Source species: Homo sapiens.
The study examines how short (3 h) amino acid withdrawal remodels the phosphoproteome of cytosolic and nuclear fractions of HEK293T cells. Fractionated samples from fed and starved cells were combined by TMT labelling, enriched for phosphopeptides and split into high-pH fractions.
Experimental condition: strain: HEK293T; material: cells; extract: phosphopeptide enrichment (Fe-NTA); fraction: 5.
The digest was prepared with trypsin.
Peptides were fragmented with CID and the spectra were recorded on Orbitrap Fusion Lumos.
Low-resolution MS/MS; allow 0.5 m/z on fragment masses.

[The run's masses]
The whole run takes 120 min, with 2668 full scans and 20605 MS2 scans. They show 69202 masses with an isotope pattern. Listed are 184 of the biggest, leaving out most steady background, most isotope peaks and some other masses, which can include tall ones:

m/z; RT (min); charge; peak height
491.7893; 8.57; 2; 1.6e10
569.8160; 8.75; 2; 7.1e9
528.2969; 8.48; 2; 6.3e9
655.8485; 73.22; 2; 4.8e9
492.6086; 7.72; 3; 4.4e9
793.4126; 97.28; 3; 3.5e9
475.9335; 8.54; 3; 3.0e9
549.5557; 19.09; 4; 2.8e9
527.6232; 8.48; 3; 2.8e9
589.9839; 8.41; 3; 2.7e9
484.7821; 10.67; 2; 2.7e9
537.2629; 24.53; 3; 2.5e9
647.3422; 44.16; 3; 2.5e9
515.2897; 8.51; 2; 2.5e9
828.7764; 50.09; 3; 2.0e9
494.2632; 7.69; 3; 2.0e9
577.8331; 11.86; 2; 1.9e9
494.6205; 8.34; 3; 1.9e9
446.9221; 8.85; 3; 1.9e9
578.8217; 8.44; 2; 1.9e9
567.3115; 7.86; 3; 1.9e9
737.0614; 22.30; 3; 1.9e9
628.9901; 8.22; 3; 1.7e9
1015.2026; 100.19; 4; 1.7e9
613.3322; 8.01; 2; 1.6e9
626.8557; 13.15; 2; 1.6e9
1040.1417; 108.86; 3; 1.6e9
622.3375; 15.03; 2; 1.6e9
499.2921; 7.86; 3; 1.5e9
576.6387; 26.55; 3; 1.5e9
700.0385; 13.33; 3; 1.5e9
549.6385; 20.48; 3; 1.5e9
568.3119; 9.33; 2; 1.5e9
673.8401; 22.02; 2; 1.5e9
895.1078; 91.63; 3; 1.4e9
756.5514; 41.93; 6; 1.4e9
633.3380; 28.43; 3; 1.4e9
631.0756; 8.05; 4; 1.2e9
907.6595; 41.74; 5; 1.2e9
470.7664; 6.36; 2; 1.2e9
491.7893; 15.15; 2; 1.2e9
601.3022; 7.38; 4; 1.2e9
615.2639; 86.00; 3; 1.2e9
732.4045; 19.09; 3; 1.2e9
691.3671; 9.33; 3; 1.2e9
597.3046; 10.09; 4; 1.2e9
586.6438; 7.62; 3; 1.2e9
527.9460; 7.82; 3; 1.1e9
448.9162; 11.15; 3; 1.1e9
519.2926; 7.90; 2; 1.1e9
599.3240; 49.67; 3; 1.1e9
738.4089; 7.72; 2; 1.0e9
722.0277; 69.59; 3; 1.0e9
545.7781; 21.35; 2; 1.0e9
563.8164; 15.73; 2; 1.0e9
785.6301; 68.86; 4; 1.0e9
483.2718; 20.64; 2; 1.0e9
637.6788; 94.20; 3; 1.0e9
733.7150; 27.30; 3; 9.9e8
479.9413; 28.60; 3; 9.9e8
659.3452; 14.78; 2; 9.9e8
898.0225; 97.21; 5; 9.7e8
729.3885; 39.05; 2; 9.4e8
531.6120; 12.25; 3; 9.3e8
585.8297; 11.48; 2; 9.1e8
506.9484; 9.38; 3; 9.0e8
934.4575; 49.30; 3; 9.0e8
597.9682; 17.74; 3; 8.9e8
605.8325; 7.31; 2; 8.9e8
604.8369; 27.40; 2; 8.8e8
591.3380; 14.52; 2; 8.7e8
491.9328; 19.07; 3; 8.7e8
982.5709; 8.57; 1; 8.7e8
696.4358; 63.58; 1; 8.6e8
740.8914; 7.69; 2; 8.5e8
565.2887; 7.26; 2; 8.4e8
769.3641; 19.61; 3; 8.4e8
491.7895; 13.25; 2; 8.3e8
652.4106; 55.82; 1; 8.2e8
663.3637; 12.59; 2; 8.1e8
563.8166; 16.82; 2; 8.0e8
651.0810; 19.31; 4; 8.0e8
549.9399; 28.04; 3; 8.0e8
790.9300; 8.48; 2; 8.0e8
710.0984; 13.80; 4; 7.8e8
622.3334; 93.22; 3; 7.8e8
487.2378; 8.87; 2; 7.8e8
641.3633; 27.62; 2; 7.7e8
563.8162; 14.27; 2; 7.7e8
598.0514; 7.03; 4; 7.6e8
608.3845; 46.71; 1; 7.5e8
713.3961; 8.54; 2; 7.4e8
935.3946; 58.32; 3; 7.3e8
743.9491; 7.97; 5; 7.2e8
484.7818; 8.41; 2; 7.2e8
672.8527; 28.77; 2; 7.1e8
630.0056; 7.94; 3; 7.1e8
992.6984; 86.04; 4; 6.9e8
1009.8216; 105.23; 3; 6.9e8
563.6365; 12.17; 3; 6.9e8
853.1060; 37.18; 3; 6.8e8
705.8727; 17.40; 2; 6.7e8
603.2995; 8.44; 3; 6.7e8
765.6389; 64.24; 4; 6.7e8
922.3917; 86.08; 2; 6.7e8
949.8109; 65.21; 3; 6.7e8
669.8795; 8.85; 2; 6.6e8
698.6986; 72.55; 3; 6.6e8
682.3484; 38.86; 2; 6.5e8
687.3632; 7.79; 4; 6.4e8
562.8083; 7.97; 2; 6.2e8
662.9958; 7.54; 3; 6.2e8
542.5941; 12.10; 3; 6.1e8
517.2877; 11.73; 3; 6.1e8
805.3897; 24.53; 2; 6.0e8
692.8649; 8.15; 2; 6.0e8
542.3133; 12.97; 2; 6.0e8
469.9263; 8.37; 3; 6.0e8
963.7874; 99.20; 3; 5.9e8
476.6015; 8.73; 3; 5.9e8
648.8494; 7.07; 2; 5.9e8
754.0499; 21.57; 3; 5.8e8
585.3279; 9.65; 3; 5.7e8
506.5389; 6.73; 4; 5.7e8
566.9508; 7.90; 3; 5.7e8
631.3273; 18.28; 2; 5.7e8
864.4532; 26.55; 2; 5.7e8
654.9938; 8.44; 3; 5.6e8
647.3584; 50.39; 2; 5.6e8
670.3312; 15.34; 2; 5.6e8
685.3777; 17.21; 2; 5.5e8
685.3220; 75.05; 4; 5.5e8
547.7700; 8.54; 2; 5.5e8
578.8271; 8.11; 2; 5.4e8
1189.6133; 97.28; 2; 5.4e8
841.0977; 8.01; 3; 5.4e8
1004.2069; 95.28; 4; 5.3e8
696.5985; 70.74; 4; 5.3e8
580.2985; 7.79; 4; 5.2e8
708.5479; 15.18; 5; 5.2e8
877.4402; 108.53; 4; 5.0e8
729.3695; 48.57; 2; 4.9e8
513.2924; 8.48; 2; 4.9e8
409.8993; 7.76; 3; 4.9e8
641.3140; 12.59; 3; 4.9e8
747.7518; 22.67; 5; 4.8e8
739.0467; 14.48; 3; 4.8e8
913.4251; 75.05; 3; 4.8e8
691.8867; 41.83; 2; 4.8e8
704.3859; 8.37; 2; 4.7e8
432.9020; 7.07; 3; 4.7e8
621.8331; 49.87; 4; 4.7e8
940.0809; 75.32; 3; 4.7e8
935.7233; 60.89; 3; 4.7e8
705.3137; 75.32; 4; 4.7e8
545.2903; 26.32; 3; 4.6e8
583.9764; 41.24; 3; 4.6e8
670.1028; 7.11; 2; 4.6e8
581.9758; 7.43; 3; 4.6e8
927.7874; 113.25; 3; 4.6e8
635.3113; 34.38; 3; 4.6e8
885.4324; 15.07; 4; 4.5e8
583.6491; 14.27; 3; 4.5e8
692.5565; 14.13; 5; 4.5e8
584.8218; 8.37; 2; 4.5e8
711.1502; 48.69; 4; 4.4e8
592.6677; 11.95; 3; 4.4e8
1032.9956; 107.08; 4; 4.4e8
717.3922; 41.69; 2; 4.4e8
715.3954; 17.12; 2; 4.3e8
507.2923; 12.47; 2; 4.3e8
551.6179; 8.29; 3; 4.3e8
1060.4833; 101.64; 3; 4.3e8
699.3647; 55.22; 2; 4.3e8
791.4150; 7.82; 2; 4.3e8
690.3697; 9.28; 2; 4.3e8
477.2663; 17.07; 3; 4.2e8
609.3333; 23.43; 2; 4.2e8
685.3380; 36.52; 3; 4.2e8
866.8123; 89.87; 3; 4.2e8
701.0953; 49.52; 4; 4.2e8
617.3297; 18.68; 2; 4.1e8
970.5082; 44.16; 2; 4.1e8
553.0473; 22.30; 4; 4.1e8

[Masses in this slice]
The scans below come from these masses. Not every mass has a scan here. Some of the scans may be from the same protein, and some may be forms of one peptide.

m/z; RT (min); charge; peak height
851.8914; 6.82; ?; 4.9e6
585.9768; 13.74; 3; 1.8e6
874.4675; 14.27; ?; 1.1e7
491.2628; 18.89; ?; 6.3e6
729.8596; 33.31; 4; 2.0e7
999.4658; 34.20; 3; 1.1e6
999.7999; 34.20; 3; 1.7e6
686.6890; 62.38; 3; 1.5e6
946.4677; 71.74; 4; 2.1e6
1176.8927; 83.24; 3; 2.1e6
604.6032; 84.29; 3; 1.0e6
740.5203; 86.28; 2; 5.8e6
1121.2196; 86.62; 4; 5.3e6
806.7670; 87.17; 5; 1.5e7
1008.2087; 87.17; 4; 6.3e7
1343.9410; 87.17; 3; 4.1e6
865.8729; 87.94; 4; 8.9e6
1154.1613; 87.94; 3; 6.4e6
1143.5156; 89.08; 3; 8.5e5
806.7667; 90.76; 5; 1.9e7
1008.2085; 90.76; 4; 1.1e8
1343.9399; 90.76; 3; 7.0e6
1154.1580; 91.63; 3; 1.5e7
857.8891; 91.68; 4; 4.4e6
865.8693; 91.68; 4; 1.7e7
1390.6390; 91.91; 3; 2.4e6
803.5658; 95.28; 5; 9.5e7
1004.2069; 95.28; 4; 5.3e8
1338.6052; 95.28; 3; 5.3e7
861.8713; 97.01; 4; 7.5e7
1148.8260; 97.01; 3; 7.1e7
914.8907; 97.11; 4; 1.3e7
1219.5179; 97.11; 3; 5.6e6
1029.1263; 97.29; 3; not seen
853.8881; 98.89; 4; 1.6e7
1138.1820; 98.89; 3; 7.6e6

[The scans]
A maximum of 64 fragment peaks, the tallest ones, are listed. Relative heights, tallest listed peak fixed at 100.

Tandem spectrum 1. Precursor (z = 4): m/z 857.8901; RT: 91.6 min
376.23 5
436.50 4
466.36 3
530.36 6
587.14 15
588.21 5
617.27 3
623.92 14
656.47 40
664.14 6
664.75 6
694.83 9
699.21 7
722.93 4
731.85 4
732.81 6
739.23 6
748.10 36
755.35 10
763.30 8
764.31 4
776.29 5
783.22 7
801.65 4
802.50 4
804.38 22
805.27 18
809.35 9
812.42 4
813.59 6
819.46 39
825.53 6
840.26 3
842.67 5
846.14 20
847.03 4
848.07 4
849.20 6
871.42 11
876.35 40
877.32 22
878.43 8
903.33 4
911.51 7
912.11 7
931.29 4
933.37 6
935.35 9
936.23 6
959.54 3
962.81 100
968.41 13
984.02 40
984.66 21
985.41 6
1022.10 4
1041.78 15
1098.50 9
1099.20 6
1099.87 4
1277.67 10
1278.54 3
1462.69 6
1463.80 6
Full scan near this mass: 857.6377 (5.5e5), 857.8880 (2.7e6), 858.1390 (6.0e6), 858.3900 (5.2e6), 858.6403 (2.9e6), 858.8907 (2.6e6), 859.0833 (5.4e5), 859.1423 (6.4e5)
Peptide call: (+229.16)-M(+15.99)LESGLPEMNDPYVLS(+79.97)PEDDDDHQK(+229.16) (confident, 98%)
Ions assigned: y1 (376.23); y13^3 or y14-H3PO4^3 (623.92); y14^3 (656.47); y15^3 (694.83); y10^2 (748.10); y11-H3PO4^2 (755.35); b5 (763.30); b5 isotope (764.31); y11^2 (804.38); y18^3 (819.46); y5 (871.42); b6 (876.35); b6 isotope (877.32); b14^2 (911.51); y13^2 (935.35); y6-H2O or b15^2 (968.41); y14^2 (984.02); y15^2 (1041.78); y16^2 (1098.50); b11 (1462.69); b11 isotope (1463.80)

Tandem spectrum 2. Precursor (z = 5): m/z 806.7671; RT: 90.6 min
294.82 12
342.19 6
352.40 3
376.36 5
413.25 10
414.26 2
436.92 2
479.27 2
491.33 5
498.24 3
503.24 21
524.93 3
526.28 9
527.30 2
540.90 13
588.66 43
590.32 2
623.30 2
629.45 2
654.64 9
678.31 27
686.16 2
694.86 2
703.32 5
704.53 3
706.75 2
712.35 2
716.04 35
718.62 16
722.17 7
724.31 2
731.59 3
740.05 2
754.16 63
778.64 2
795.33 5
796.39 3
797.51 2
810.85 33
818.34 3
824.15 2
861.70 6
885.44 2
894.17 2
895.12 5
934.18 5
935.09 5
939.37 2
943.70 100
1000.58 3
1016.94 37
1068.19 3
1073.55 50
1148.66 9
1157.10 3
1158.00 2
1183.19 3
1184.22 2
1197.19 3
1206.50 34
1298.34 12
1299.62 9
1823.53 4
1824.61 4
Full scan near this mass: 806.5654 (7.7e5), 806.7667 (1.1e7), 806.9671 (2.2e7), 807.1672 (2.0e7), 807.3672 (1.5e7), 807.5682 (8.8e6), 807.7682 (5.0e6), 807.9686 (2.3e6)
Peptide call: (+229.16)-M(+15.99)LPHAPGVQMQAIPEDAIPEES(+79.97)GDEDEDDPDK(+229.16) (confident, 98%)
Ions assigned: y3^2 (294.82); y4^2 (352.40); y1 (376.36); y2 (491.33); b8^2 (524.93); y3 (588.66); b10^2 (654.64); y4 (703.32); b11^2 (718.62); b4 (724.31); b12^2 (754.16); b5 (795.33); b5 isotope (796.39); b13^2 (810.85); y5 (818.34); y14^2 (943.70); b17^2 (1016.94); b18^2 (1073.55); y19-H3PO4^2 (1157.10); y19-H2O^2 (1197.19); y21^2 (1298.34)

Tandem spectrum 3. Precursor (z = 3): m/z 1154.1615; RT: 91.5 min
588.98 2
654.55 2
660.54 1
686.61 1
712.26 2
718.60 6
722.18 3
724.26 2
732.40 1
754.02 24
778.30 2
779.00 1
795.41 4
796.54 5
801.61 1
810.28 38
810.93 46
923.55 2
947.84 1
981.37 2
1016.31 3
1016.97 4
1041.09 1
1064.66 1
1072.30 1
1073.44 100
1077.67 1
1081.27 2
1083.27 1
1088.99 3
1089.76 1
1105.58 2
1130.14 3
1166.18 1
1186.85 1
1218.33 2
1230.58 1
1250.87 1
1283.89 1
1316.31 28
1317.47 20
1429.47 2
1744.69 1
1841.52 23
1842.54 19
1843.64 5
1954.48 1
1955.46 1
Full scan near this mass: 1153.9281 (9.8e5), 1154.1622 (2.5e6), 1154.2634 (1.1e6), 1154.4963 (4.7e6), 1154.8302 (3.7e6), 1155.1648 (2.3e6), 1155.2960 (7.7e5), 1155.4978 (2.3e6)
Against scan 2, this peptide measures about 569.34 Da lighter. The peaks in common include that scan's b5, b10^2, b11^2, b12^2, b13^2, b17^2 and b18^2.
Peptide call: (+229.16)-M(+15.99)LPHAPGVQMQAIPEDAIPEES(+79.97)GDEDEDD (fairly confident, 85%)
Ions assigned: b10^2 (654.55); b11^2 (718.60); b12^2 (754.02); b5 (795.41); b13^2 (810.93); b15^2 (923.55); b17^2 (1016.97); b18^2 (1073.44); y11-H3PO4 (1218.33); y11 (1316.31); y11 isotope (1317.47); y16 (1841.52); y16 isotope (1842.54)

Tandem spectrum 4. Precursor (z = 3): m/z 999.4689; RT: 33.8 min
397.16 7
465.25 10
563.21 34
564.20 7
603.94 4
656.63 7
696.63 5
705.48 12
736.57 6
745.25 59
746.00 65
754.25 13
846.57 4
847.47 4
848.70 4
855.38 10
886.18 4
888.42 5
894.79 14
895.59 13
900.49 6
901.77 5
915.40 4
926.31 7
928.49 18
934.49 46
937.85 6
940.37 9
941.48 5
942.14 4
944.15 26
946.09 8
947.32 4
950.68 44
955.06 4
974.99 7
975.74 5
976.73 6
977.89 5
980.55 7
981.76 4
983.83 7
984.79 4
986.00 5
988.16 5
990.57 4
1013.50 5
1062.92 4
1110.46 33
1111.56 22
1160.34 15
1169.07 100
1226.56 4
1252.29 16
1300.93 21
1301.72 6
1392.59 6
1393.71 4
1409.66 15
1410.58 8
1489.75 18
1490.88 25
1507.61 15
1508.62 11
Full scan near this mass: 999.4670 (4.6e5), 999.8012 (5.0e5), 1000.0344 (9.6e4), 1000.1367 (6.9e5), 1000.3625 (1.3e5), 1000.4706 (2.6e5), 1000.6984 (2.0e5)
Peptide call: (+229.16)-S(+79.97)PS(+79.97)PPTQHTGQPPGQPSAPSQLSAPR (leaning, 65%); (+229.16)-S(+79.97)PSPPT(+79.97)QHTGQPPGQPSAPSQLSAPR (doubtful, 10%); (+229.16)-S(+79.97)PSPPTQHT(+79.97)GQPPGQPSAPSQLSAPR (doubtful, 10%)
The peaks do not settle the modification site.
Ions assigned under the best match: b1 (397.16); b3-H3PO4 (563.21); b3-H3PO4 isotope (564.20); b11-H3PO4^2 (705.48); y15^2 (745.25); b11^2 or b12-H3PO4^2 (754.25); y8 or b5 (855.38); y18^2 (888.42); b15-H3PO4^2 (894.79); y9 (926.31); a6 (928.49); b15^2 (944.15); y10 (1013.50); y11 (1110.46); y11 isotope (1111.56); y23^2 (1169.07); y24^2 (1252.29); y25^2 (1300.93); y14 (1392.59); y14 isotope (1393.71); b11-H3PO4 (1409.66); b11-H3PO4 isotope (1410.58); y15 (1489.75); b11 (1507.61); b11 isotope (1508.62)

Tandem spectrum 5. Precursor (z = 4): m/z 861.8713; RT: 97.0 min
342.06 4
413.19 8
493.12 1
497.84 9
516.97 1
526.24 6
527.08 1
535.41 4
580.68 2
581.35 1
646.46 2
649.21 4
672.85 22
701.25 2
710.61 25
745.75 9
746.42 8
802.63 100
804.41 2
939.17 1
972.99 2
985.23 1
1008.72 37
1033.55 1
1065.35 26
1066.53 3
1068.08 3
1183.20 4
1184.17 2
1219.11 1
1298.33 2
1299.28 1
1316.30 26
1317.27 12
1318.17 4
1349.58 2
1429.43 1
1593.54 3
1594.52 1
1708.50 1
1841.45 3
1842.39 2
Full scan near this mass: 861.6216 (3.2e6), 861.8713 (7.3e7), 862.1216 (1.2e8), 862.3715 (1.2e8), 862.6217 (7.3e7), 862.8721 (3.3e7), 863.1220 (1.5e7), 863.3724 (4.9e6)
Against scan 3, this peptide measures about 16.01 Da lighter. Recurring here: scan 3's y11 and y16. Shifted by that mass, divided by the ion's charge: scan 3's b11^2 to 710.61, b12^2 to 745.75, b13^2 to 802.63, b17^2 to 1008.72, b18^2 to 1065.35.
Peptide call: (+229.16)-MLPHAPGVQMQAIPEDAIPEES(+79.97)GDEDEDD (fairly confident, 90%)
Ions assigned: b11^2 (710.61); b12^2 (745.75); b13^2 (802.63); b17^2 (1008.72); b18^2 (1065.35); y11-H2O (1298.33); y11-H2O isotope (1299.28); y11 (1316.30); y11 isotope (1317.27); y16 (1841.45); y16 isotope (1842.39)

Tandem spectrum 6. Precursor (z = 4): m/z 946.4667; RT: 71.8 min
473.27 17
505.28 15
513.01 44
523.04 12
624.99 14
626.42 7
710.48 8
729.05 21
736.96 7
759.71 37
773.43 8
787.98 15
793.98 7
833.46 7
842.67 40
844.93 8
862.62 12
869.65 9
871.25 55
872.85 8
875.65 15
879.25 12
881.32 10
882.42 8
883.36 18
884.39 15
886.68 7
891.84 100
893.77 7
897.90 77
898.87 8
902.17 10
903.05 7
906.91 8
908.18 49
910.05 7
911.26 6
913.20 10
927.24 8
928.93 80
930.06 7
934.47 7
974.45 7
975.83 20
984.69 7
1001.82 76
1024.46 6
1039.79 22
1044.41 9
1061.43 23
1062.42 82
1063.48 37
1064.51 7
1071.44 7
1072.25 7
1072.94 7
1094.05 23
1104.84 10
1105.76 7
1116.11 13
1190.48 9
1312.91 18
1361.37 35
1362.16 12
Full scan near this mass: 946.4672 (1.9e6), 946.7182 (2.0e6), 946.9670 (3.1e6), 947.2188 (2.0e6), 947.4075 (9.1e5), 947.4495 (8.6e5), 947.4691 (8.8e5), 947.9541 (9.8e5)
Peptide call: (+229.16)-AESSSGGGTVPSSAGILEQGPS(+79.97)PGDGS(+79.97)PPK(+229.16)PK(+229.16) (fairly confident, 85%)
Ions assigned: y2 (473.27); y5^2 (513.01); y7^2 (624.99); y10-H3PO4^2 (710.48); y10^2 (759.71); b16^2 (787.98); b8 (862.62); y13-H3PO4^2 (871.25); y21^3 (875.65); b20^2 (1001.82); b10-H2O (1044.41); b10 (1062.42); b10 isotope (1063.48); y18^2 (1190.48); y21^2 (1312.91); y22^2 (1361.37)

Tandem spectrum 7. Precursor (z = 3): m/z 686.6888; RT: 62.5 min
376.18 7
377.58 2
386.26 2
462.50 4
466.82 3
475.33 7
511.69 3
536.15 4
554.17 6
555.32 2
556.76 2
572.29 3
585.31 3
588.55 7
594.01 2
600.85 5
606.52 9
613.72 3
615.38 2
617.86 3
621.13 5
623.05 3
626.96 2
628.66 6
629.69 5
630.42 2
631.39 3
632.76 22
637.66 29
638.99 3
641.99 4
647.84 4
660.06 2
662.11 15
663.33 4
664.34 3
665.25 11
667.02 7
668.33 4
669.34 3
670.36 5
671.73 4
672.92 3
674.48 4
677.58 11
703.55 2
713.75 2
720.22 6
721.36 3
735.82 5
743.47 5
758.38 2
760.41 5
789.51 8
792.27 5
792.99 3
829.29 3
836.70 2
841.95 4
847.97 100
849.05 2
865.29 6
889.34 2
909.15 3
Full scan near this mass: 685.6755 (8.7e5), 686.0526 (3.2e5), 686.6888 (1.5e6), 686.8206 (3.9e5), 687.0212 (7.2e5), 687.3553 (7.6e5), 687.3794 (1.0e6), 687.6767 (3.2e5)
Peptide call: (+229.16)-RPAS(+79.97)MAVM(+15.99)EGDLVK(+229.16) (fairly confident, 95%)
Ions assigned: y1 (376.18); b1 (386.26); y2 (475.33); b9-H3PO4^2 (600.85); y5 (760.41)

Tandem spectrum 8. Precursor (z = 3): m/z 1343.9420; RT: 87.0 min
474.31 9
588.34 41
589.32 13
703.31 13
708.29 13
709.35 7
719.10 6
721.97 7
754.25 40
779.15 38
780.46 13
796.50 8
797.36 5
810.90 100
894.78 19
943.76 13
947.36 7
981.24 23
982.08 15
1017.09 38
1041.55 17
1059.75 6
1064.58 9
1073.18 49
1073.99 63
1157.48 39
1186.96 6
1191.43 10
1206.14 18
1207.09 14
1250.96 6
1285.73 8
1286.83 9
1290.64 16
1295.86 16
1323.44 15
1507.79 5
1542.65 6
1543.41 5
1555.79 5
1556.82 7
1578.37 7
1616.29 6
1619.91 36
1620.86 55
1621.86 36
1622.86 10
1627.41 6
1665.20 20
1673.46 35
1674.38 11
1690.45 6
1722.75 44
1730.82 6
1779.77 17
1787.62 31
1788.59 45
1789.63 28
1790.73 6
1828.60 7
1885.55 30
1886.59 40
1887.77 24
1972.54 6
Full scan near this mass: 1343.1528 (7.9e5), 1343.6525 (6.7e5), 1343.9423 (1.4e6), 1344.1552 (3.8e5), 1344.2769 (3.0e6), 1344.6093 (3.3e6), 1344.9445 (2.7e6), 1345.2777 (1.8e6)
Same neutral mass as scan 2, at another charge, but 4 min earlier. A modification may sit on another residue here, which would move the fragments between the two sites. Shared peaks include that scan's b12^2, b13^2, b18^2, y3, y4 and y14^2.
Peptide call: (+229.16)-MLPHAPGVQM(+15.99)QAIPEDAIPEES(+79.97)GDEDEDDPDK(+229.16) (fairly confident, 85%); (+229.16)-M(+15.99)LPHAPGVQMQAIPEDAIPEES(+79.97)GDEDEDDPDK(+229.16) (doubtful, 5%)
The peaks do not settle the modification site.
Ions assigned under the best match: b2 or y6^2 (474.31); y3 (588.34); y3 isotope (589.32); y4 (703.31); b4 (708.29); b4 isotope (709.35); b12^2 (754.25); b5 (779.15); b13^2 (810.90); y13^2 or y14-H3PO4^2 (894.78); y14^2 (943.76); y6 (947.36); b16^2 (981.24); b18^2 (1073.18); y18^2 (1157.48); y8 (1191.43); y19^2 (1206.14); b21^2 (1250.96); b10-NH3 (1290.64); b26^2 (1542.65); b13 (1619.91); y13-H3PO4 (1690.45); y14-H3PO4 (1787.62); y13 (1788.59); y13 isotope (1789.63); y14 (1885.55); y14 isotope (1886.59)

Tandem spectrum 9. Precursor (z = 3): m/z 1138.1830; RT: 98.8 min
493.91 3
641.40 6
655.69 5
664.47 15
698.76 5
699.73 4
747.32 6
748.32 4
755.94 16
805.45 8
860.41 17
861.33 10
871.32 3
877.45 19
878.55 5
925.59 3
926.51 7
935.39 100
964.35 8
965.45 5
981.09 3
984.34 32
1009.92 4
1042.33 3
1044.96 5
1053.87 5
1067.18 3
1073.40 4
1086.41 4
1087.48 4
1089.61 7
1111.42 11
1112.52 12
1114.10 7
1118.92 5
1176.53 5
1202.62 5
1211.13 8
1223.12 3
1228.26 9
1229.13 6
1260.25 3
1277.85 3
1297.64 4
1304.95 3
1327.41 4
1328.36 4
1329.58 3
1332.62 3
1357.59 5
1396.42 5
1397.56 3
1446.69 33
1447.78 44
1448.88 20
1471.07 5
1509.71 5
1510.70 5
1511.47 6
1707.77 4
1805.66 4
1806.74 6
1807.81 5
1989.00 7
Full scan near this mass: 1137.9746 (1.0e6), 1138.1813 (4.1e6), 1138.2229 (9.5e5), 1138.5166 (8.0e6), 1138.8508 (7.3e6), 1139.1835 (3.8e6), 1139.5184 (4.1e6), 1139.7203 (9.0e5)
Compared with scan 1, the neutral mass is about 16.00 Da lighter. The peaks in common include scan 1's y5, y13^2 and y14^2. Moved by the same mass: that scan's b5 to 747.32, b6 to 860.41, b11 to 1446.69.
Peptide call: (+229.16)-MLESGLPEMNDPYVLS(+79.97)PEDDDDHQK(+229.16) (confident, 98%)
Ions assigned: y6^2 (493.91); y3 (641.40); y9^2 (664.47); y10-H3PO4^2 (698.76); b5 (747.32); b6 (860.41); b6 isotope (861.33); y5 (871.32); y13^2 (935.39); y14^2 (984.34); b8 (1086.41); y19-H3PO4^2 or y18^2 (1228.26); y9 (1327.41); y9 isotope (1328.36); b11 (1446.69); y11-H3PO4 (1509.71); b14 (1805.66); b14 isotope (1806.74)

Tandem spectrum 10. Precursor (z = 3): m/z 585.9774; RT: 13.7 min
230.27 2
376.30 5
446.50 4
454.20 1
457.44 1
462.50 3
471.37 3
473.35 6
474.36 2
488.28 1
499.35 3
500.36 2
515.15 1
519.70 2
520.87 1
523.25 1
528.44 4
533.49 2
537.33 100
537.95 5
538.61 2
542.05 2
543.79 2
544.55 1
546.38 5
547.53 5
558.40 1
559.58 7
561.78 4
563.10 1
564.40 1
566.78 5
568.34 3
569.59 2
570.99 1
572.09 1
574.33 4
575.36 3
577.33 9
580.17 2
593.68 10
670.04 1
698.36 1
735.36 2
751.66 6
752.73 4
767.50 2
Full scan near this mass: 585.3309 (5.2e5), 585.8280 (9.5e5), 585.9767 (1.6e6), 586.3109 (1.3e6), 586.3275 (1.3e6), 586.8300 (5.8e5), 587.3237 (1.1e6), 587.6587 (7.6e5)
Peptide call: none found

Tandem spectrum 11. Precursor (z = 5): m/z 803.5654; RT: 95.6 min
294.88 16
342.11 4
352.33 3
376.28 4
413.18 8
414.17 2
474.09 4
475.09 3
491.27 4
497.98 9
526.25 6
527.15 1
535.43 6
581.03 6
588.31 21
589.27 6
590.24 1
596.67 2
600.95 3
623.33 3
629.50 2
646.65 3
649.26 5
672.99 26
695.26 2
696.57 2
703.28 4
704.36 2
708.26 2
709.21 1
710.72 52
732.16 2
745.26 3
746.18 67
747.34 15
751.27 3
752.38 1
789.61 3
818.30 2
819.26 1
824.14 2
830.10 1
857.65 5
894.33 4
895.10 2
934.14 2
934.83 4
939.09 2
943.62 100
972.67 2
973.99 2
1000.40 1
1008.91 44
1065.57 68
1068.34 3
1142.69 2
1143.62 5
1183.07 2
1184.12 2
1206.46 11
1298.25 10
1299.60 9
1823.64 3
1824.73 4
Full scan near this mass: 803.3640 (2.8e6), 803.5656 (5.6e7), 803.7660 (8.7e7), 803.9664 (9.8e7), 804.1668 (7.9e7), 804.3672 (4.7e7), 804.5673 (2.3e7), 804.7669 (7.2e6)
Against scan 2, this peptide measures about 16.01 Da lighter. Recurring here: that scan's y2, y3, y3^2, y4, y4^2, y5, y14^2 and y21^2. Moved by the same mass, divided by the ion's charge: that scan's b4 to 708.26, b10^2 to 646.65, b11^2 to 710.72, b12^2 to 746.18, b17^2 to 1008.91.
Peptide call: (+229.16)-MLPHAPGVQMQAIPEDAIPEES(+79.97)GDEDEDDPDK(+229.16) (confident, 99%)
Ions assigned: y3^2 (294.88); y4^2 (352.33); y1 (376.28); y2 (491.27); b9^2 (581.03); y3 (588.31); y3 isotope (589.27); b10^2 (646.65); y4 (703.28); y4 isotope (704.36); b4 (708.26); b4 isotope (709.21); b11^2 (710.72); b12^2 (746.18); y5 (818.30); y5 isotope (819.26); y14-H3PO4^2 (894.33); y14^2 (943.62); b17^2 (1008.91); b9-NH3 (1143.62); y19^2 (1206.46); y21^2 (1298.25)

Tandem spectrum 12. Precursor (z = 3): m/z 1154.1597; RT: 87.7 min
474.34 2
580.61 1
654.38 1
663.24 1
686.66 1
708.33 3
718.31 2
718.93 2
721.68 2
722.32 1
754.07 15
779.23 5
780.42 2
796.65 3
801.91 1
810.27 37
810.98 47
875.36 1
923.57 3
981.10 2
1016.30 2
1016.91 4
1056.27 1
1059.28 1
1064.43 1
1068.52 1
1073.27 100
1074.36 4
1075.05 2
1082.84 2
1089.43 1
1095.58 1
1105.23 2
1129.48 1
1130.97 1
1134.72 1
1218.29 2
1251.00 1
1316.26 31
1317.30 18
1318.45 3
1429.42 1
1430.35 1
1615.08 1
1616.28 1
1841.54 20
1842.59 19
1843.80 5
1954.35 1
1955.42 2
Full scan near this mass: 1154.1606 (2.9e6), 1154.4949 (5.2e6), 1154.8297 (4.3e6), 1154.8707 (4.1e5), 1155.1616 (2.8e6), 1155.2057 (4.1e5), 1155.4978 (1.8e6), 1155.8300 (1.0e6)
The same precursor as scan 3, but 4 min earlier. A modification may sit on another residue here, which would move the fragments between the two sites. Recurring here: scan 3's b11^2, b12^2, b15^2, b17^2, b18^2, y11 and y16.
Peptide call: (+229.16)-MLPHAPGVQM(+15.99)QAIPEDAIPEES(+79.97)GDEDEDD (fairly confident, 90%)
Ions assigned: b2 (474.34); b4 (708.33); b11^2 (718.31); b12^2 (754.07); b5 (779.23); b5 isotope (780.42); b13^2 (810.27); b15^2 (923.57); b16^2 (981.10); b17^2 (1016.91); b18^2 (1073.27); y11-H3PO4 (1218.29); y11 (1316.26); y11 isotope (1317.30); y12 (1429.42); y12 isotope (1430.35); y16 (1841.54); y16 isotope (1842.59)

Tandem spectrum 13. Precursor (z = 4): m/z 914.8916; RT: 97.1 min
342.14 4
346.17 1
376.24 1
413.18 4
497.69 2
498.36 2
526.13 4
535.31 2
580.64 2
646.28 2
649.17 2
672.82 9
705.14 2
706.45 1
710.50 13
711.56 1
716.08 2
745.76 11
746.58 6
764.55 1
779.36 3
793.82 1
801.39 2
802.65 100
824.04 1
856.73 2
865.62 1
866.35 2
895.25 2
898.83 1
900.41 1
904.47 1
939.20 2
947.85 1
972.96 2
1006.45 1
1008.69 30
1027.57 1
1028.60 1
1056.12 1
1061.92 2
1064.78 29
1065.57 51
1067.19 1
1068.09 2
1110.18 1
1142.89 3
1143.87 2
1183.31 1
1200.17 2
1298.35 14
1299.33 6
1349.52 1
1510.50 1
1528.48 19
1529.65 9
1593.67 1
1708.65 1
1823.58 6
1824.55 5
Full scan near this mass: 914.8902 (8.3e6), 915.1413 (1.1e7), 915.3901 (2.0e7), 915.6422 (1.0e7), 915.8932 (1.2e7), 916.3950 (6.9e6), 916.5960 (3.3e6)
Compared with scan 5, this peptide measures about 212.08 Da heavier. Shared peaks include that scan's b11^2, b12^2, b13^2 and b17^2. Moved by the same mass: that scan's y11 to 1528.48 (y13 here).
Peptide call: (+229.16)-MLPHAPGVQMQAIPEDAIPEES(+79.97)GDEDEDDPD (fairly confident, 90%)
Ions assigned: b11^2 (710.50); b12^2 (745.76); b5 (779.36); b13^2 (802.65); b16^2 (972.96); b17^2 (1008.69); b18^2 (1064.78); y13 (1528.48); y13 isotope (1529.65)

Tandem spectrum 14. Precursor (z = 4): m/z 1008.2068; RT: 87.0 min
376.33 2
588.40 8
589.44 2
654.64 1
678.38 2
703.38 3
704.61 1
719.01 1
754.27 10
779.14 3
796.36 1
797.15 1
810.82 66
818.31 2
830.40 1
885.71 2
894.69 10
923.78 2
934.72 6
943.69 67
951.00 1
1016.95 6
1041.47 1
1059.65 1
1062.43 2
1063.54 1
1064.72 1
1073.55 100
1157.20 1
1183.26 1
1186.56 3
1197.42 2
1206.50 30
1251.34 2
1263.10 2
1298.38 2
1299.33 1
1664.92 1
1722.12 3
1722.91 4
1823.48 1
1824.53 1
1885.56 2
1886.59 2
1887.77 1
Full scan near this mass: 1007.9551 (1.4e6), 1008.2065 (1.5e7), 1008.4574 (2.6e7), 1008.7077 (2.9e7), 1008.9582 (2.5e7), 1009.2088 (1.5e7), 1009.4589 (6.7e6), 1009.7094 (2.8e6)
Same neutral mass as scan 2, in a different charge state, but 4 min earlier. A modification may sit on another residue here, which would move the fragments between the two sites. The peaks in common include that scan's b13^2, b17^2, b18^2, y3, y4, y5, y14^2 and y21^2.
Peptide call: (+229.16)-MLPHAPGVQM(+15.99)QAIPEDAIPEES(+79.97)GDEDEDDPDK(+229.16) (tentative, 60%); (+229.16)-M(+15.99)LPHAPGVQMQAIPEDAIPEES(+79.97)GDEDEDDPDK(+229.16) (tentative, 40%)
The peaks do not settle the modification site.
Ions assigned under the best match: y3 (588.40); y3 isotope (589.44); y4 (703.38); b12^2 (754.27); b13^2 (810.82); y5 (818.31); y14-H3PO4^2 or y13^2 (894.69); b15^2 (923.78); y14^2 (943.69); b17^2 (1016.95); b18^2 (1073.55); y21^2 (1298.38)

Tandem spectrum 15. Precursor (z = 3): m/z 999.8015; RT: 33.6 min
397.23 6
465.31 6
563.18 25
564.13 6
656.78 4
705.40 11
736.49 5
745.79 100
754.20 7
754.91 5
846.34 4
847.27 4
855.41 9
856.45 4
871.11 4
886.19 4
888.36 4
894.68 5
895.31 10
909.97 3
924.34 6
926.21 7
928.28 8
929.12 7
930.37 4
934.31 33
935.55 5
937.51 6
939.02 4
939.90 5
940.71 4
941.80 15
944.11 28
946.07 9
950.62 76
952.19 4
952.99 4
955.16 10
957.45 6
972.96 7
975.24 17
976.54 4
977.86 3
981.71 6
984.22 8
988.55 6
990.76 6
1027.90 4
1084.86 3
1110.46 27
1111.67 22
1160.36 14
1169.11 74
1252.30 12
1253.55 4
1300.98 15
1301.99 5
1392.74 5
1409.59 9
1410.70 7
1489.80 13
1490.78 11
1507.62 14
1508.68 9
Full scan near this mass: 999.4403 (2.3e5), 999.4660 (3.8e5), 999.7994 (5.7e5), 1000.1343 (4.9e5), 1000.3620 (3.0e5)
Peptide call: (+229.16)-S(+79.97)PS(+79.97)PPTQHTGQPPGQPSAPSQLSAPR at M+1 (leaning, 75%)
Ions assigned: b1 (397.23); b3-H3PO4 (563.18); b3-H3PO4 isotope (564.13); b11-H3PO4^2 (705.40); y15^2 (745.79); y8 or b5 (855.41); y18^2 (888.36); b15-H3PO4^2 (895.31); b15^2 (944.11); y11 (1110.46); y24^2 (1252.30); y25^2 (1300.98); y14 (1392.74); b11-H3PO4 (1409.59); b11-H3PO4 isotope (1410.70); y15 (1489.80); y15 isotope (1490.78); b11 (1507.62); b11 isotope (1508.68)

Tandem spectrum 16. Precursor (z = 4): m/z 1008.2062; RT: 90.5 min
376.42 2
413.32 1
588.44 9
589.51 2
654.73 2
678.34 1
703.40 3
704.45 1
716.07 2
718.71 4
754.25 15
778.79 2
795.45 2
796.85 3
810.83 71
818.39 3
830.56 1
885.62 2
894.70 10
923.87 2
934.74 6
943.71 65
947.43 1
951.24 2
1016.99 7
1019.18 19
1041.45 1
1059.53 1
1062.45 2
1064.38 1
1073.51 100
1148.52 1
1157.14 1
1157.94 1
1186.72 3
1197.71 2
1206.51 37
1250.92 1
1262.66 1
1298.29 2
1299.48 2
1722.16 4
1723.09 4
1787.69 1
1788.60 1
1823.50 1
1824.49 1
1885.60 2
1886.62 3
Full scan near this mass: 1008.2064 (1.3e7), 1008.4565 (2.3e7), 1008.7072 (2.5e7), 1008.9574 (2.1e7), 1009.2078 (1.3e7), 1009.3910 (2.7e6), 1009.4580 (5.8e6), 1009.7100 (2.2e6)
Same neutral mass as scan 2, in a different charge state and at about the same time. Recurring here: scan 2's b13^2, b17^2, b18^2, y3, y4, y5, y14^2 and y21^2.
Peptide call: (+229.16)-M(+15.99)LPHAPGVQMQAIPEDAIPEES(+79.97)GDEDEDDPDK(+229.16) (fairly confident, 90%); (+229.16)-MLPHAPGVQM(+15.99)QAIPEDAIPEES(+79.97)GDEDEDDPDK(+229.16) (doubtful, 10%)
The peaks do not settle the modification site.
Ions assigned under the best match: y3 (588.44); y3 isotope (589.51); y4 (703.40); y4 isotope (704.45); b11^2 (718.71); b12^2 (754.25); b13^2 (810.83); y5 (818.39); y14-H3PO4^2 or y13^2 (894.70); b15^2 (923.87); y14^2 (943.71); b17^2 (1016.99); b18^2 (1073.51); y21^2 (1298.29); y14-H3PO4 (1787.69)

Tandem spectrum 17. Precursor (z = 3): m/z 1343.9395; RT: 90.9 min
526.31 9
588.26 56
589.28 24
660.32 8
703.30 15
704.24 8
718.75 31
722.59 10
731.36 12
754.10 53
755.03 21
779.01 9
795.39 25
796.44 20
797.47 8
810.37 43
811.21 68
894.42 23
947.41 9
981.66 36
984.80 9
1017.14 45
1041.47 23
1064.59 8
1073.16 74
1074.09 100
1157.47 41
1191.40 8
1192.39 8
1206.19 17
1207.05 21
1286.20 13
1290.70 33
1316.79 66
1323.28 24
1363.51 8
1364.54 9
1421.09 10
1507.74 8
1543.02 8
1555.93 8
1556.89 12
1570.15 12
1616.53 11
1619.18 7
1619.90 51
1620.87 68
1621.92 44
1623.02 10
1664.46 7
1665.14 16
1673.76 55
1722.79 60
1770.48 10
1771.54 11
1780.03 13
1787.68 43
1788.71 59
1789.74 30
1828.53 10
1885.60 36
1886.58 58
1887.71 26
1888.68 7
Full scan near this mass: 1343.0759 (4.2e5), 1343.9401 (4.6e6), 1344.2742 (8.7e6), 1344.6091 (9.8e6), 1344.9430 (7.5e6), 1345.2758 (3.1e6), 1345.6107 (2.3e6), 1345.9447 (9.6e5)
The same neutral mass as scan 16, in a different charge state and at about the same time. The peaks in common include that scan's b11^2, b12^2, b13^2, b18^2, y3 and y4.
Peptide call: (+229.16)-M(+15.99)LPHAPGVQMQAIPEDAIPEES(+79.97)GDEDEDDPDK(+229.16) (fairly confident, 85%); (+229.16)-MLPHAPGVQM(+15.99)QAIPEDAIPEES(+79.97)GDEDEDDPDK(+229.16) (doubtful, 5%)
The peaks do not settle the modification site.
Ions assigned under the best match: y3 (588.26); y3 isotope (589.28); y4 (703.30); y4 isotope (704.24); b11^2 (718.75); b12^2 (754.10); b5 (795.39); b13^2 (810.37); y14-H3PO4^2 (894.42); y6 (947.41); b18^2 (1073.16); y18^2 (1157.47); y8 (1191.40); y19^2 (1206.19); y10 (1363.51); y26^2 (1570.15); b13 (1619.90); b28^2 (1664.46); y14-H3PO4 (1787.68); y13 (1788.71); y13 isotope (1789.74); y14 (1885.60)

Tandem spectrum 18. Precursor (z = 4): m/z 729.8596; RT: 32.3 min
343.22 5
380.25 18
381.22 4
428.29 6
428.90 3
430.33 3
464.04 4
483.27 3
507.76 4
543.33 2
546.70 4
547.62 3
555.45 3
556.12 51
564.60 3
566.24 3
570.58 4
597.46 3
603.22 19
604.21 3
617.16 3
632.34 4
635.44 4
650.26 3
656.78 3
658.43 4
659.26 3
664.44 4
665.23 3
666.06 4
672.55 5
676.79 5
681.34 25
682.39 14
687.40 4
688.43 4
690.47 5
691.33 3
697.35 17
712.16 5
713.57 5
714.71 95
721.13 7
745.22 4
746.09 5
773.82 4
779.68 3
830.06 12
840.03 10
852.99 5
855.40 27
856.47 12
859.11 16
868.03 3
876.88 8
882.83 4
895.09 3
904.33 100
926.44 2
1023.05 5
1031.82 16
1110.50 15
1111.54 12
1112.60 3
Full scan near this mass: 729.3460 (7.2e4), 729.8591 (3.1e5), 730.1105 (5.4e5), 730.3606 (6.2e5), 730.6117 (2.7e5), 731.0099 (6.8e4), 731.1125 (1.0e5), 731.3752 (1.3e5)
Peptide call: (+229.16)-SPS(+79.97)PPTQHTGQPPGQPSAPSQLSAPR (tentative, 55%); (+229.16)-S(+79.97)PSPPTQHTGQPPGQPSAPSQLSAPR (doubtful, 30%); (+229.16)-SPSPPT(+79.97)QHTGQPPGQPSAPSQLSAPR (doubtful, 5%); (+229.16)-SPSPPTQHT(+79.97)GQPPGQPSAPSQLSAPR (doubtful, 5%)
The peaks do not settle the modification site.
Ions assigned under the best match: y3 (343.22); y4 (430.33); b3-H3PO4 (483.27); y5 (543.33); y11^2 (556.12); y20^3 (681.34); y14^2 (697.35); y21^3 or b11^2 (714.71); b14^2 (840.03); y8 (855.40); y8 isotope (856.47); b15^2 (904.33); y9 (926.44); b18^2 (1031.82); y11 (1110.50); y11 isotope (1111.54)

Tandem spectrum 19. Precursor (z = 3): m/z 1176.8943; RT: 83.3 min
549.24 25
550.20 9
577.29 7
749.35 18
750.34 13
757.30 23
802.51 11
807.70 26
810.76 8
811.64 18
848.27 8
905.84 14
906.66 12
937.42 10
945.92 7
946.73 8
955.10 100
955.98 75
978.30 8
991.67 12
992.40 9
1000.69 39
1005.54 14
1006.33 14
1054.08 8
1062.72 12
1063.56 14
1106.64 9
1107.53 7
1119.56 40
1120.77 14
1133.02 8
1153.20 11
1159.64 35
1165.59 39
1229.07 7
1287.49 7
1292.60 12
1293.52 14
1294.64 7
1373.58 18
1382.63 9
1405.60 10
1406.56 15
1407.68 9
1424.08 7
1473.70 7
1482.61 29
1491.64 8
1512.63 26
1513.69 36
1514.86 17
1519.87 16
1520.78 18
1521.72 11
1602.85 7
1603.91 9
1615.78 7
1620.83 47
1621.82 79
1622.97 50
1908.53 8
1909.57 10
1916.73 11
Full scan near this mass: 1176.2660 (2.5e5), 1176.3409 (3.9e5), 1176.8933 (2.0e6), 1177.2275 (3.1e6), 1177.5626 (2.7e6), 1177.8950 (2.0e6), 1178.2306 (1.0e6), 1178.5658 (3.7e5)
Peptide call: (+229.16)-AEFPSSGSNSVLNTPPTTPES(+79.97)PSSVTVTEGSR (leaning, 75%); (+229.16)-AEFPSSGSNSVLNTPPTTPESPS(+79.97)SVTVTEGSR (doubtful, 5%); (+229.16)-AEFPSSGSNSVLNTPPTTPESPSS(+79.97)VTVTEGSR (doubtful, 5%)
The peaks do not settle the modification site.
Ions assigned under the best match: y5 (549.24); y5 isotope (550.20); b3 (577.29); y7 (749.35); y14^2 (757.30); y18-H2O^2 (945.92); y18^2 (955.10); b8 (992.40); y19^2 or y10-NH3 (1005.54); y20^2 (1062.72); b9 (1106.64); b9 isotope (1107.53); y11 (1119.56); y22-H2O^2 (1159.64); a10 (1165.59); b11 (1292.60); b12 (1405.60); y14 (1512.63); b13 (1519.87); b13 isotope (1520.78); b14-H2O (1602.85); b14 (1620.83)

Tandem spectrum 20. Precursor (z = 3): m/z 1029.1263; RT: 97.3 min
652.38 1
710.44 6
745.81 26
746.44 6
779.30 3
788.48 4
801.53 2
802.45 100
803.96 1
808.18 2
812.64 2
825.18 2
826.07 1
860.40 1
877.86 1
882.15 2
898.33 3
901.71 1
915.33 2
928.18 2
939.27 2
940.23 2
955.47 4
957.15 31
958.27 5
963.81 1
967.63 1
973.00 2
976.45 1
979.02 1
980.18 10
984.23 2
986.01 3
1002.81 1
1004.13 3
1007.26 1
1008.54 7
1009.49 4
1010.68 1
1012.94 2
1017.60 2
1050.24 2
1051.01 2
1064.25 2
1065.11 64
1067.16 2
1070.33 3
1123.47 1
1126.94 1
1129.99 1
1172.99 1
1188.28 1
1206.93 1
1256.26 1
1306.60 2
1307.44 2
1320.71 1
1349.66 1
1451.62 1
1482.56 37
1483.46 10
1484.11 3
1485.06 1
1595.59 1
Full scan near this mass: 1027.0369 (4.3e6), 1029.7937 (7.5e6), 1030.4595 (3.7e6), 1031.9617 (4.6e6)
Against scan 5, the neutral mass is about 359.10 Da lighter. Shared peaks include scan 5's b11^2, b12^2, b13^2, b17^2 and b18^2. Shifted by that mass: that scan's y11 to 957.15 (y8 here), y16 to 1482.56 (y13 here).
Peptide call: (+229.16)-MLPHAPGVQMQAIPEDAIPEES(+79.97)GDED (fairly confident, 90%)
Ions assigned: b11^2 (710.44); b12^2 (745.81); b5 (779.30); b13^2 (802.45); y8 (957.15); y8 isotope (958.27); b17^2 (1008.54); b18^2 (1065.11); y9 (1070.33); y13 (1482.56); y13 isotope (1483.46)

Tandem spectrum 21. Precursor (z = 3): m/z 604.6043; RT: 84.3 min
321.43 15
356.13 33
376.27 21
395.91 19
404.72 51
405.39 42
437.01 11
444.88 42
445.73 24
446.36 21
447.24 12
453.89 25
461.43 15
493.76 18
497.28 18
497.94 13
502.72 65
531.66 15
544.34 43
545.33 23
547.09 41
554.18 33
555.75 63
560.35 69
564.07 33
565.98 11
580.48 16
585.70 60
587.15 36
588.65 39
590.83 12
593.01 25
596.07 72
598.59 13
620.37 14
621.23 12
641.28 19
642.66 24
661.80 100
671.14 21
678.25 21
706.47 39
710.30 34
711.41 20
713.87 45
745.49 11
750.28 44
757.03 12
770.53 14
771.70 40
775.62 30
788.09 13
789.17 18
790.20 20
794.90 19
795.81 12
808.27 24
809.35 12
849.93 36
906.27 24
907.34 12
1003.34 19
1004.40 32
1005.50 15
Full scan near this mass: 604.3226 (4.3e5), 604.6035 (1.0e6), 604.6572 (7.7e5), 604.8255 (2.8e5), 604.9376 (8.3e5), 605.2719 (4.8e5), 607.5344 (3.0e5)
Peptide call: (+229.16)-IDFDS(+79.97)VSSIM(+15.99)ASSQ (tentative, 40%); (+229.16)-IDFDSVSS(+79.97)IM(+15.99)ASSQ (doubtful, 10%); (+229.16)-IDFDSVSSIM(+15.99)ASS(+79.97)Q (doubtful, 5%)
The peaks do not settle the modification site.
Ions assigned under the best match: b9-H3PO4^2 (588.65); b10-H3PO4^2 (661.80); b12^2 (790.20)

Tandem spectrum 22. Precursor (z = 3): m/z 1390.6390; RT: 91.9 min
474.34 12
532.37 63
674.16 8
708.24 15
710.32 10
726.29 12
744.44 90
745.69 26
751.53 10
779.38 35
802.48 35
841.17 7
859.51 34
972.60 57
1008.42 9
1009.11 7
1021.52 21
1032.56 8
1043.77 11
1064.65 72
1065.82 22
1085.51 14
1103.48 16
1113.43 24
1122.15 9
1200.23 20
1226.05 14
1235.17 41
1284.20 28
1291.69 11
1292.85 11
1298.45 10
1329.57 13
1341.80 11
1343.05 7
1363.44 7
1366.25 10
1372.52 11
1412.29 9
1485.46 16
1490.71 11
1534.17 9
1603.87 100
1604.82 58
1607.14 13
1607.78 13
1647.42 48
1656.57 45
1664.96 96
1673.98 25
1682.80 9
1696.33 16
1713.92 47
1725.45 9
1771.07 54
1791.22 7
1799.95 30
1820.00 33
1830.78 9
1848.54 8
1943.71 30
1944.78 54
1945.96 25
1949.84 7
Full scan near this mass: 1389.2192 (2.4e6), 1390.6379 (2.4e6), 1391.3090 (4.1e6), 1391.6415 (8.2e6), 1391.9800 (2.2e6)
Compared with scan 11, the neutral mass is about 156.10 Da heavier. Shared peaks include that scan's b17^2. Moved by the same mass, divided by the ion's charge: scan 11's y1 to 532.37 (y2 here), y3 to 744.44 (y4 here), y4 to 859.51 (y5 here), y14^2 to 1021.52 (y15^2 here), y19^2 to 1284.20 (y20^2 here).
Peptide call: (+229.16)-MLPHAPGVQMQAIPEDAIPEES(+79.97)GDEDEDDPDK(+229.16)R (confident, 99%)
Ions assigned: b2 (474.34); y2 (532.37); y9^2 (674.16); b11^2 or y17-H3PO4^3 (710.32); y4 (744.44); b5 (779.38); b13^2 (802.48); y5 (859.51); b17^2 (1008.42); y15^2 (1021.52); b8 (1032.56); y17-H3PO4^2 (1064.65); y7-H2O (1085.51); y7 (1103.48); y17^2 or b19^2 (1113.43); y18-H3PO4^2 (1122.15); y20-H3PO4^2 or y19^2 (1235.17); y20^2 (1284.20); b10 (1291.69); b10 isotope (1292.85); y9-H2O (1329.57); b24-H3PO4^2 (1363.44); b24^2 (1412.29); b26-H3PO4^2 (1485.46); b12 (1490.71); b26^2 (1534.17); b13 (1603.87); b13 isotope (1604.82); b28-H3PO4^2 (1607.14); b28^2 (1656.57); b29-H3PO4^2 (1664.96); y28^2 (1696.33); b29^2 (1713.92); b31-H3PO4^2 (1771.07); y30-H2O^2 (1791.22); y31-H3PO4^2 (1799.95); b31^2 (1820.00); y14 (1944.78); y14 isotope (1945.96); b32-H3PO4^2 (1949.84)

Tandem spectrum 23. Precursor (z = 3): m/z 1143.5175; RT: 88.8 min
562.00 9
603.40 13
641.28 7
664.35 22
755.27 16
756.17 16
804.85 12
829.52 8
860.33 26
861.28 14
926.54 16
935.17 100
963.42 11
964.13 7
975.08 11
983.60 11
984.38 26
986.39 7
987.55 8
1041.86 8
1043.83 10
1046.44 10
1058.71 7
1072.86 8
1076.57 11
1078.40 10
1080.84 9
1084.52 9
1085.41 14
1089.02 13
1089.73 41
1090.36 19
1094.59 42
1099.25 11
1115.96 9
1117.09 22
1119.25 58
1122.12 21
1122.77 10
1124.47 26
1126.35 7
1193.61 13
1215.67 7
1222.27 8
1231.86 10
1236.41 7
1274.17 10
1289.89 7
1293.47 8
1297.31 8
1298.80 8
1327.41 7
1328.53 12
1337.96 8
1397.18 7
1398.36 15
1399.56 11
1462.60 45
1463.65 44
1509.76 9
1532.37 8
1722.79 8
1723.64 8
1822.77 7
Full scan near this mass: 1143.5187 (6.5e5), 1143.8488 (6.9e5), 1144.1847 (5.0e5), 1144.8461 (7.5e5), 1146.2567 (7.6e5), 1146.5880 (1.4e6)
The same neutral mass as scan 1, in a different charge state, but 3 min earlier. A modification may sit on another residue here, which would move the fragments between the two sites. Shared peaks include that scan's b11, y14^2 and y15^2.
Peptide call: (+229.16)-MLESGLPEM(+15.99)NDPYVLS(+79.97)PEDDDDHQK(+229.16) (confident, 98%)
Ions assigned: b3 (603.40); y3 (641.28); y9^2 (664.35); y11-H3PO4^2 (755.27); y4 (756.17); b6 (860.33); b6 isotope (861.28); y13-H2O^2 (926.54); y13^2 or y14-H3PO4^2 (935.17); y14-H2O^2 (975.08); y14^2 (984.38); y6 (986.39); y15^2 (1041.86); y16-H2O^2 or y16-NH3^2 (1089.73); b18-H3PO4^2 (1115.96); b9-H2O (1215.67); b19^2 (1222.27); y9 (1327.41); b11 (1462.60); b11 isotope (1463.65); y11-H3PO4 (1509.76); b13 (1722.79); b13 isotope (1723.64)

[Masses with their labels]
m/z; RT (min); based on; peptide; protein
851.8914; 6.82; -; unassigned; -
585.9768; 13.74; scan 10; unassigned; -
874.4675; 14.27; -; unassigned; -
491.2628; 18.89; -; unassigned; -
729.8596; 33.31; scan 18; (+229.16)-SPS(+79.97)PPTQHTGQPPGQPSAPSQLSAPR (site uncertain); ARHGAP17
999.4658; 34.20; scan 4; (+229.16)-S(+79.97)PS(+79.97)PPTQHTGQPPGQPSAPSQLSAPR (site uncertain); ARHGAP17
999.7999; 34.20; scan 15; (+229.16)-S(+79.97)PS(+79.97)PPTQHTGQPPGQPSAPSQLSAPR at M+1 (uncertain); ARHGAP17, if the peptide is right
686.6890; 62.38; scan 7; (+229.16)-RPAS(+79.97)MAVM(+15.99)EGDLVK(+229.16); ARHGAP17
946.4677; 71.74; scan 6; (+229.16)-AESSSGGGTVPSSAGILEQGPS(+79.97)PGDGS(+79.97)PPK(+229.16)PK(+229.16); ARHGAP17
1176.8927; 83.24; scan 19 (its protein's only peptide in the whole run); (+229.16)-AEFPSSGSNSVLNTPPTTPES(+79.97)PSSVTVTEGSR (site uncertain); ARID4B (rests on one peptide)
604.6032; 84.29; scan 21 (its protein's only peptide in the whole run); (+229.16)-IDFDS(+79.97)VSSIM(+15.99)ASSQ (only a guess); EIF3K, if the peptide is right (rests on one peptide)
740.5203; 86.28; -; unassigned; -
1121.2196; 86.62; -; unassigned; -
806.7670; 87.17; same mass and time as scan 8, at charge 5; (+229.16)-MLPHAPGVQM(+15.99)QAIPEDAIPEES(+79.97)GDEDEDDPDK(+229.16) (site uncertain); HDAC1
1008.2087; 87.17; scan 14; (+229.16)-MLPHAPGVQM(+15.99)QAIPEDAIPEES(+79.97)GDEDEDDPDK(+229.16) (site uncertain); HDAC1
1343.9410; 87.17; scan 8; (+229.16)-MLPHAPGVQM(+15.99)QAIPEDAIPEES(+79.97)GDEDEDDPDK(+229.16) (site uncertain); HDAC1
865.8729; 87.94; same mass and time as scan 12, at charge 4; (+229.16)-MLPHAPGVQM(+15.99)QAIPEDAIPEES(+79.97)GDEDEDD; HDAC1
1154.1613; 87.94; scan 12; (+229.16)-MLPHAPGVQM(+15.99)QAIPEDAIPEES(+79.97)GDEDEDD; HDAC1
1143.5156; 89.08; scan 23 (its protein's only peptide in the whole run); (+229.16)-MLESGLPEM(+15.99)NDPYVLS(+79.97)PEDDDDHQK(+229.16); ZNF384 (rests on one peptide)
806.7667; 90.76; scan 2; (+229.16)-M(+15.99)LPHAPGVQMQAIPEDAIPEES(+79.97)GDEDEDDPDK(+229.16); HDAC1
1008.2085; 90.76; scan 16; (+229.16)-M(+15.99)LPHAPGVQMQAIPEDAIPEES(+79.97)GDEDEDDPDK(+229.16) (site uncertain); HDAC1
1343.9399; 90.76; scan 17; (+229.16)-M(+15.99)LPHAPGVQMQAIPEDAIPEES(+79.97)GDEDEDDPDK(+229.16) (site uncertain); HDAC1
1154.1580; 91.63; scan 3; (+229.16)-M(+15.99)LPHAPGVQMQAIPEDAIPEES(+79.97)GDEDEDD; HDAC1
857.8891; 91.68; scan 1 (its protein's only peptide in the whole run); (+229.16)-M(+15.99)LESGLPEMNDPYVLS(+79.97)PEDDDDHQK(+229.16); ZNF384 (rests on one peptide)
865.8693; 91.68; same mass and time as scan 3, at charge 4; (+229.16)-M(+15.99)LPHAPGVQMQAIPEDAIPEES(+79.97)GDEDEDD; HDAC1
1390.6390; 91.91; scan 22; (+229.16)-MLPHAPGVQMQAIPEDAIPEES(+79.97)GDEDEDDPDK(+229.16)R; HDAC1
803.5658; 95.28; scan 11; (+229.16)-MLPHAPGVQMQAIPEDAIPEES(+79.97)GDEDEDDPDK(+229.16); HDAC1
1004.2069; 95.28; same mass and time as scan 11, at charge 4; (+229.16)-MLPHAPGVQMQAIPEDAIPEES(+79.97)GDEDEDDPDK(+229.16); HDAC1
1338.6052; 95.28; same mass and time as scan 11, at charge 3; (+229.16)-MLPHAPGVQMQAIPEDAIPEES(+79.97)GDEDEDDPDK(+229.16); HDAC1
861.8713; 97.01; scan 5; (+229.16)-MLPHAPGVQMQAIPEDAIPEES(+79.97)GDEDEDD; HDAC1
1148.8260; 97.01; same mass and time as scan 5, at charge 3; (+229.16)-MLPHAPGVQMQAIPEDAIPEES(+79.97)GDEDEDD; HDAC1
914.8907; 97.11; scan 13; (+229.16)-MLPHAPGVQMQAIPEDAIPEES(+79.97)GDEDEDDPD; HDAC1
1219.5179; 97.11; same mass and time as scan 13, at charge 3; (+229.16)-MLPHAPGVQMQAIPEDAIPEES(+79.97)GDEDEDDPD; HDAC1
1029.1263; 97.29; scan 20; (+229.16)-MLPHAPGVQMQAIPEDAIPEES(+79.97)GDED; HDAC1
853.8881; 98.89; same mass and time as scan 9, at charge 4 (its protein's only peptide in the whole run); (+229.16)-MLESGLPEMNDPYVLS(+79.97)PEDDDDHQK(+229.16); ZNF384 (rests on one peptide)
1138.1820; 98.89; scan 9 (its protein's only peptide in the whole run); (+229.16)-MLESGLPEMNDPYVLS(+79.97)PEDDDDHQK(+229.16); ZNF384 (rests on one peptide)

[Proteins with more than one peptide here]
- Scans 2, 3, 5, 8, 11, 12, 13, 14, 16, 17, 20 and 22: 5 peptides of Histone deacetylase 1 (HDAC1, Q13547). These scans cover residues 372-404 of its 482 residues.
- Scans 4, 6, 7 and 18: 3 peptides of Rho GTPase-activating protein 17 (ARHGAP17, Q68EM7). These scans cover residues 481-494, 549-580 and 674-699 of its 881 residues. Scan 15 may belong here too.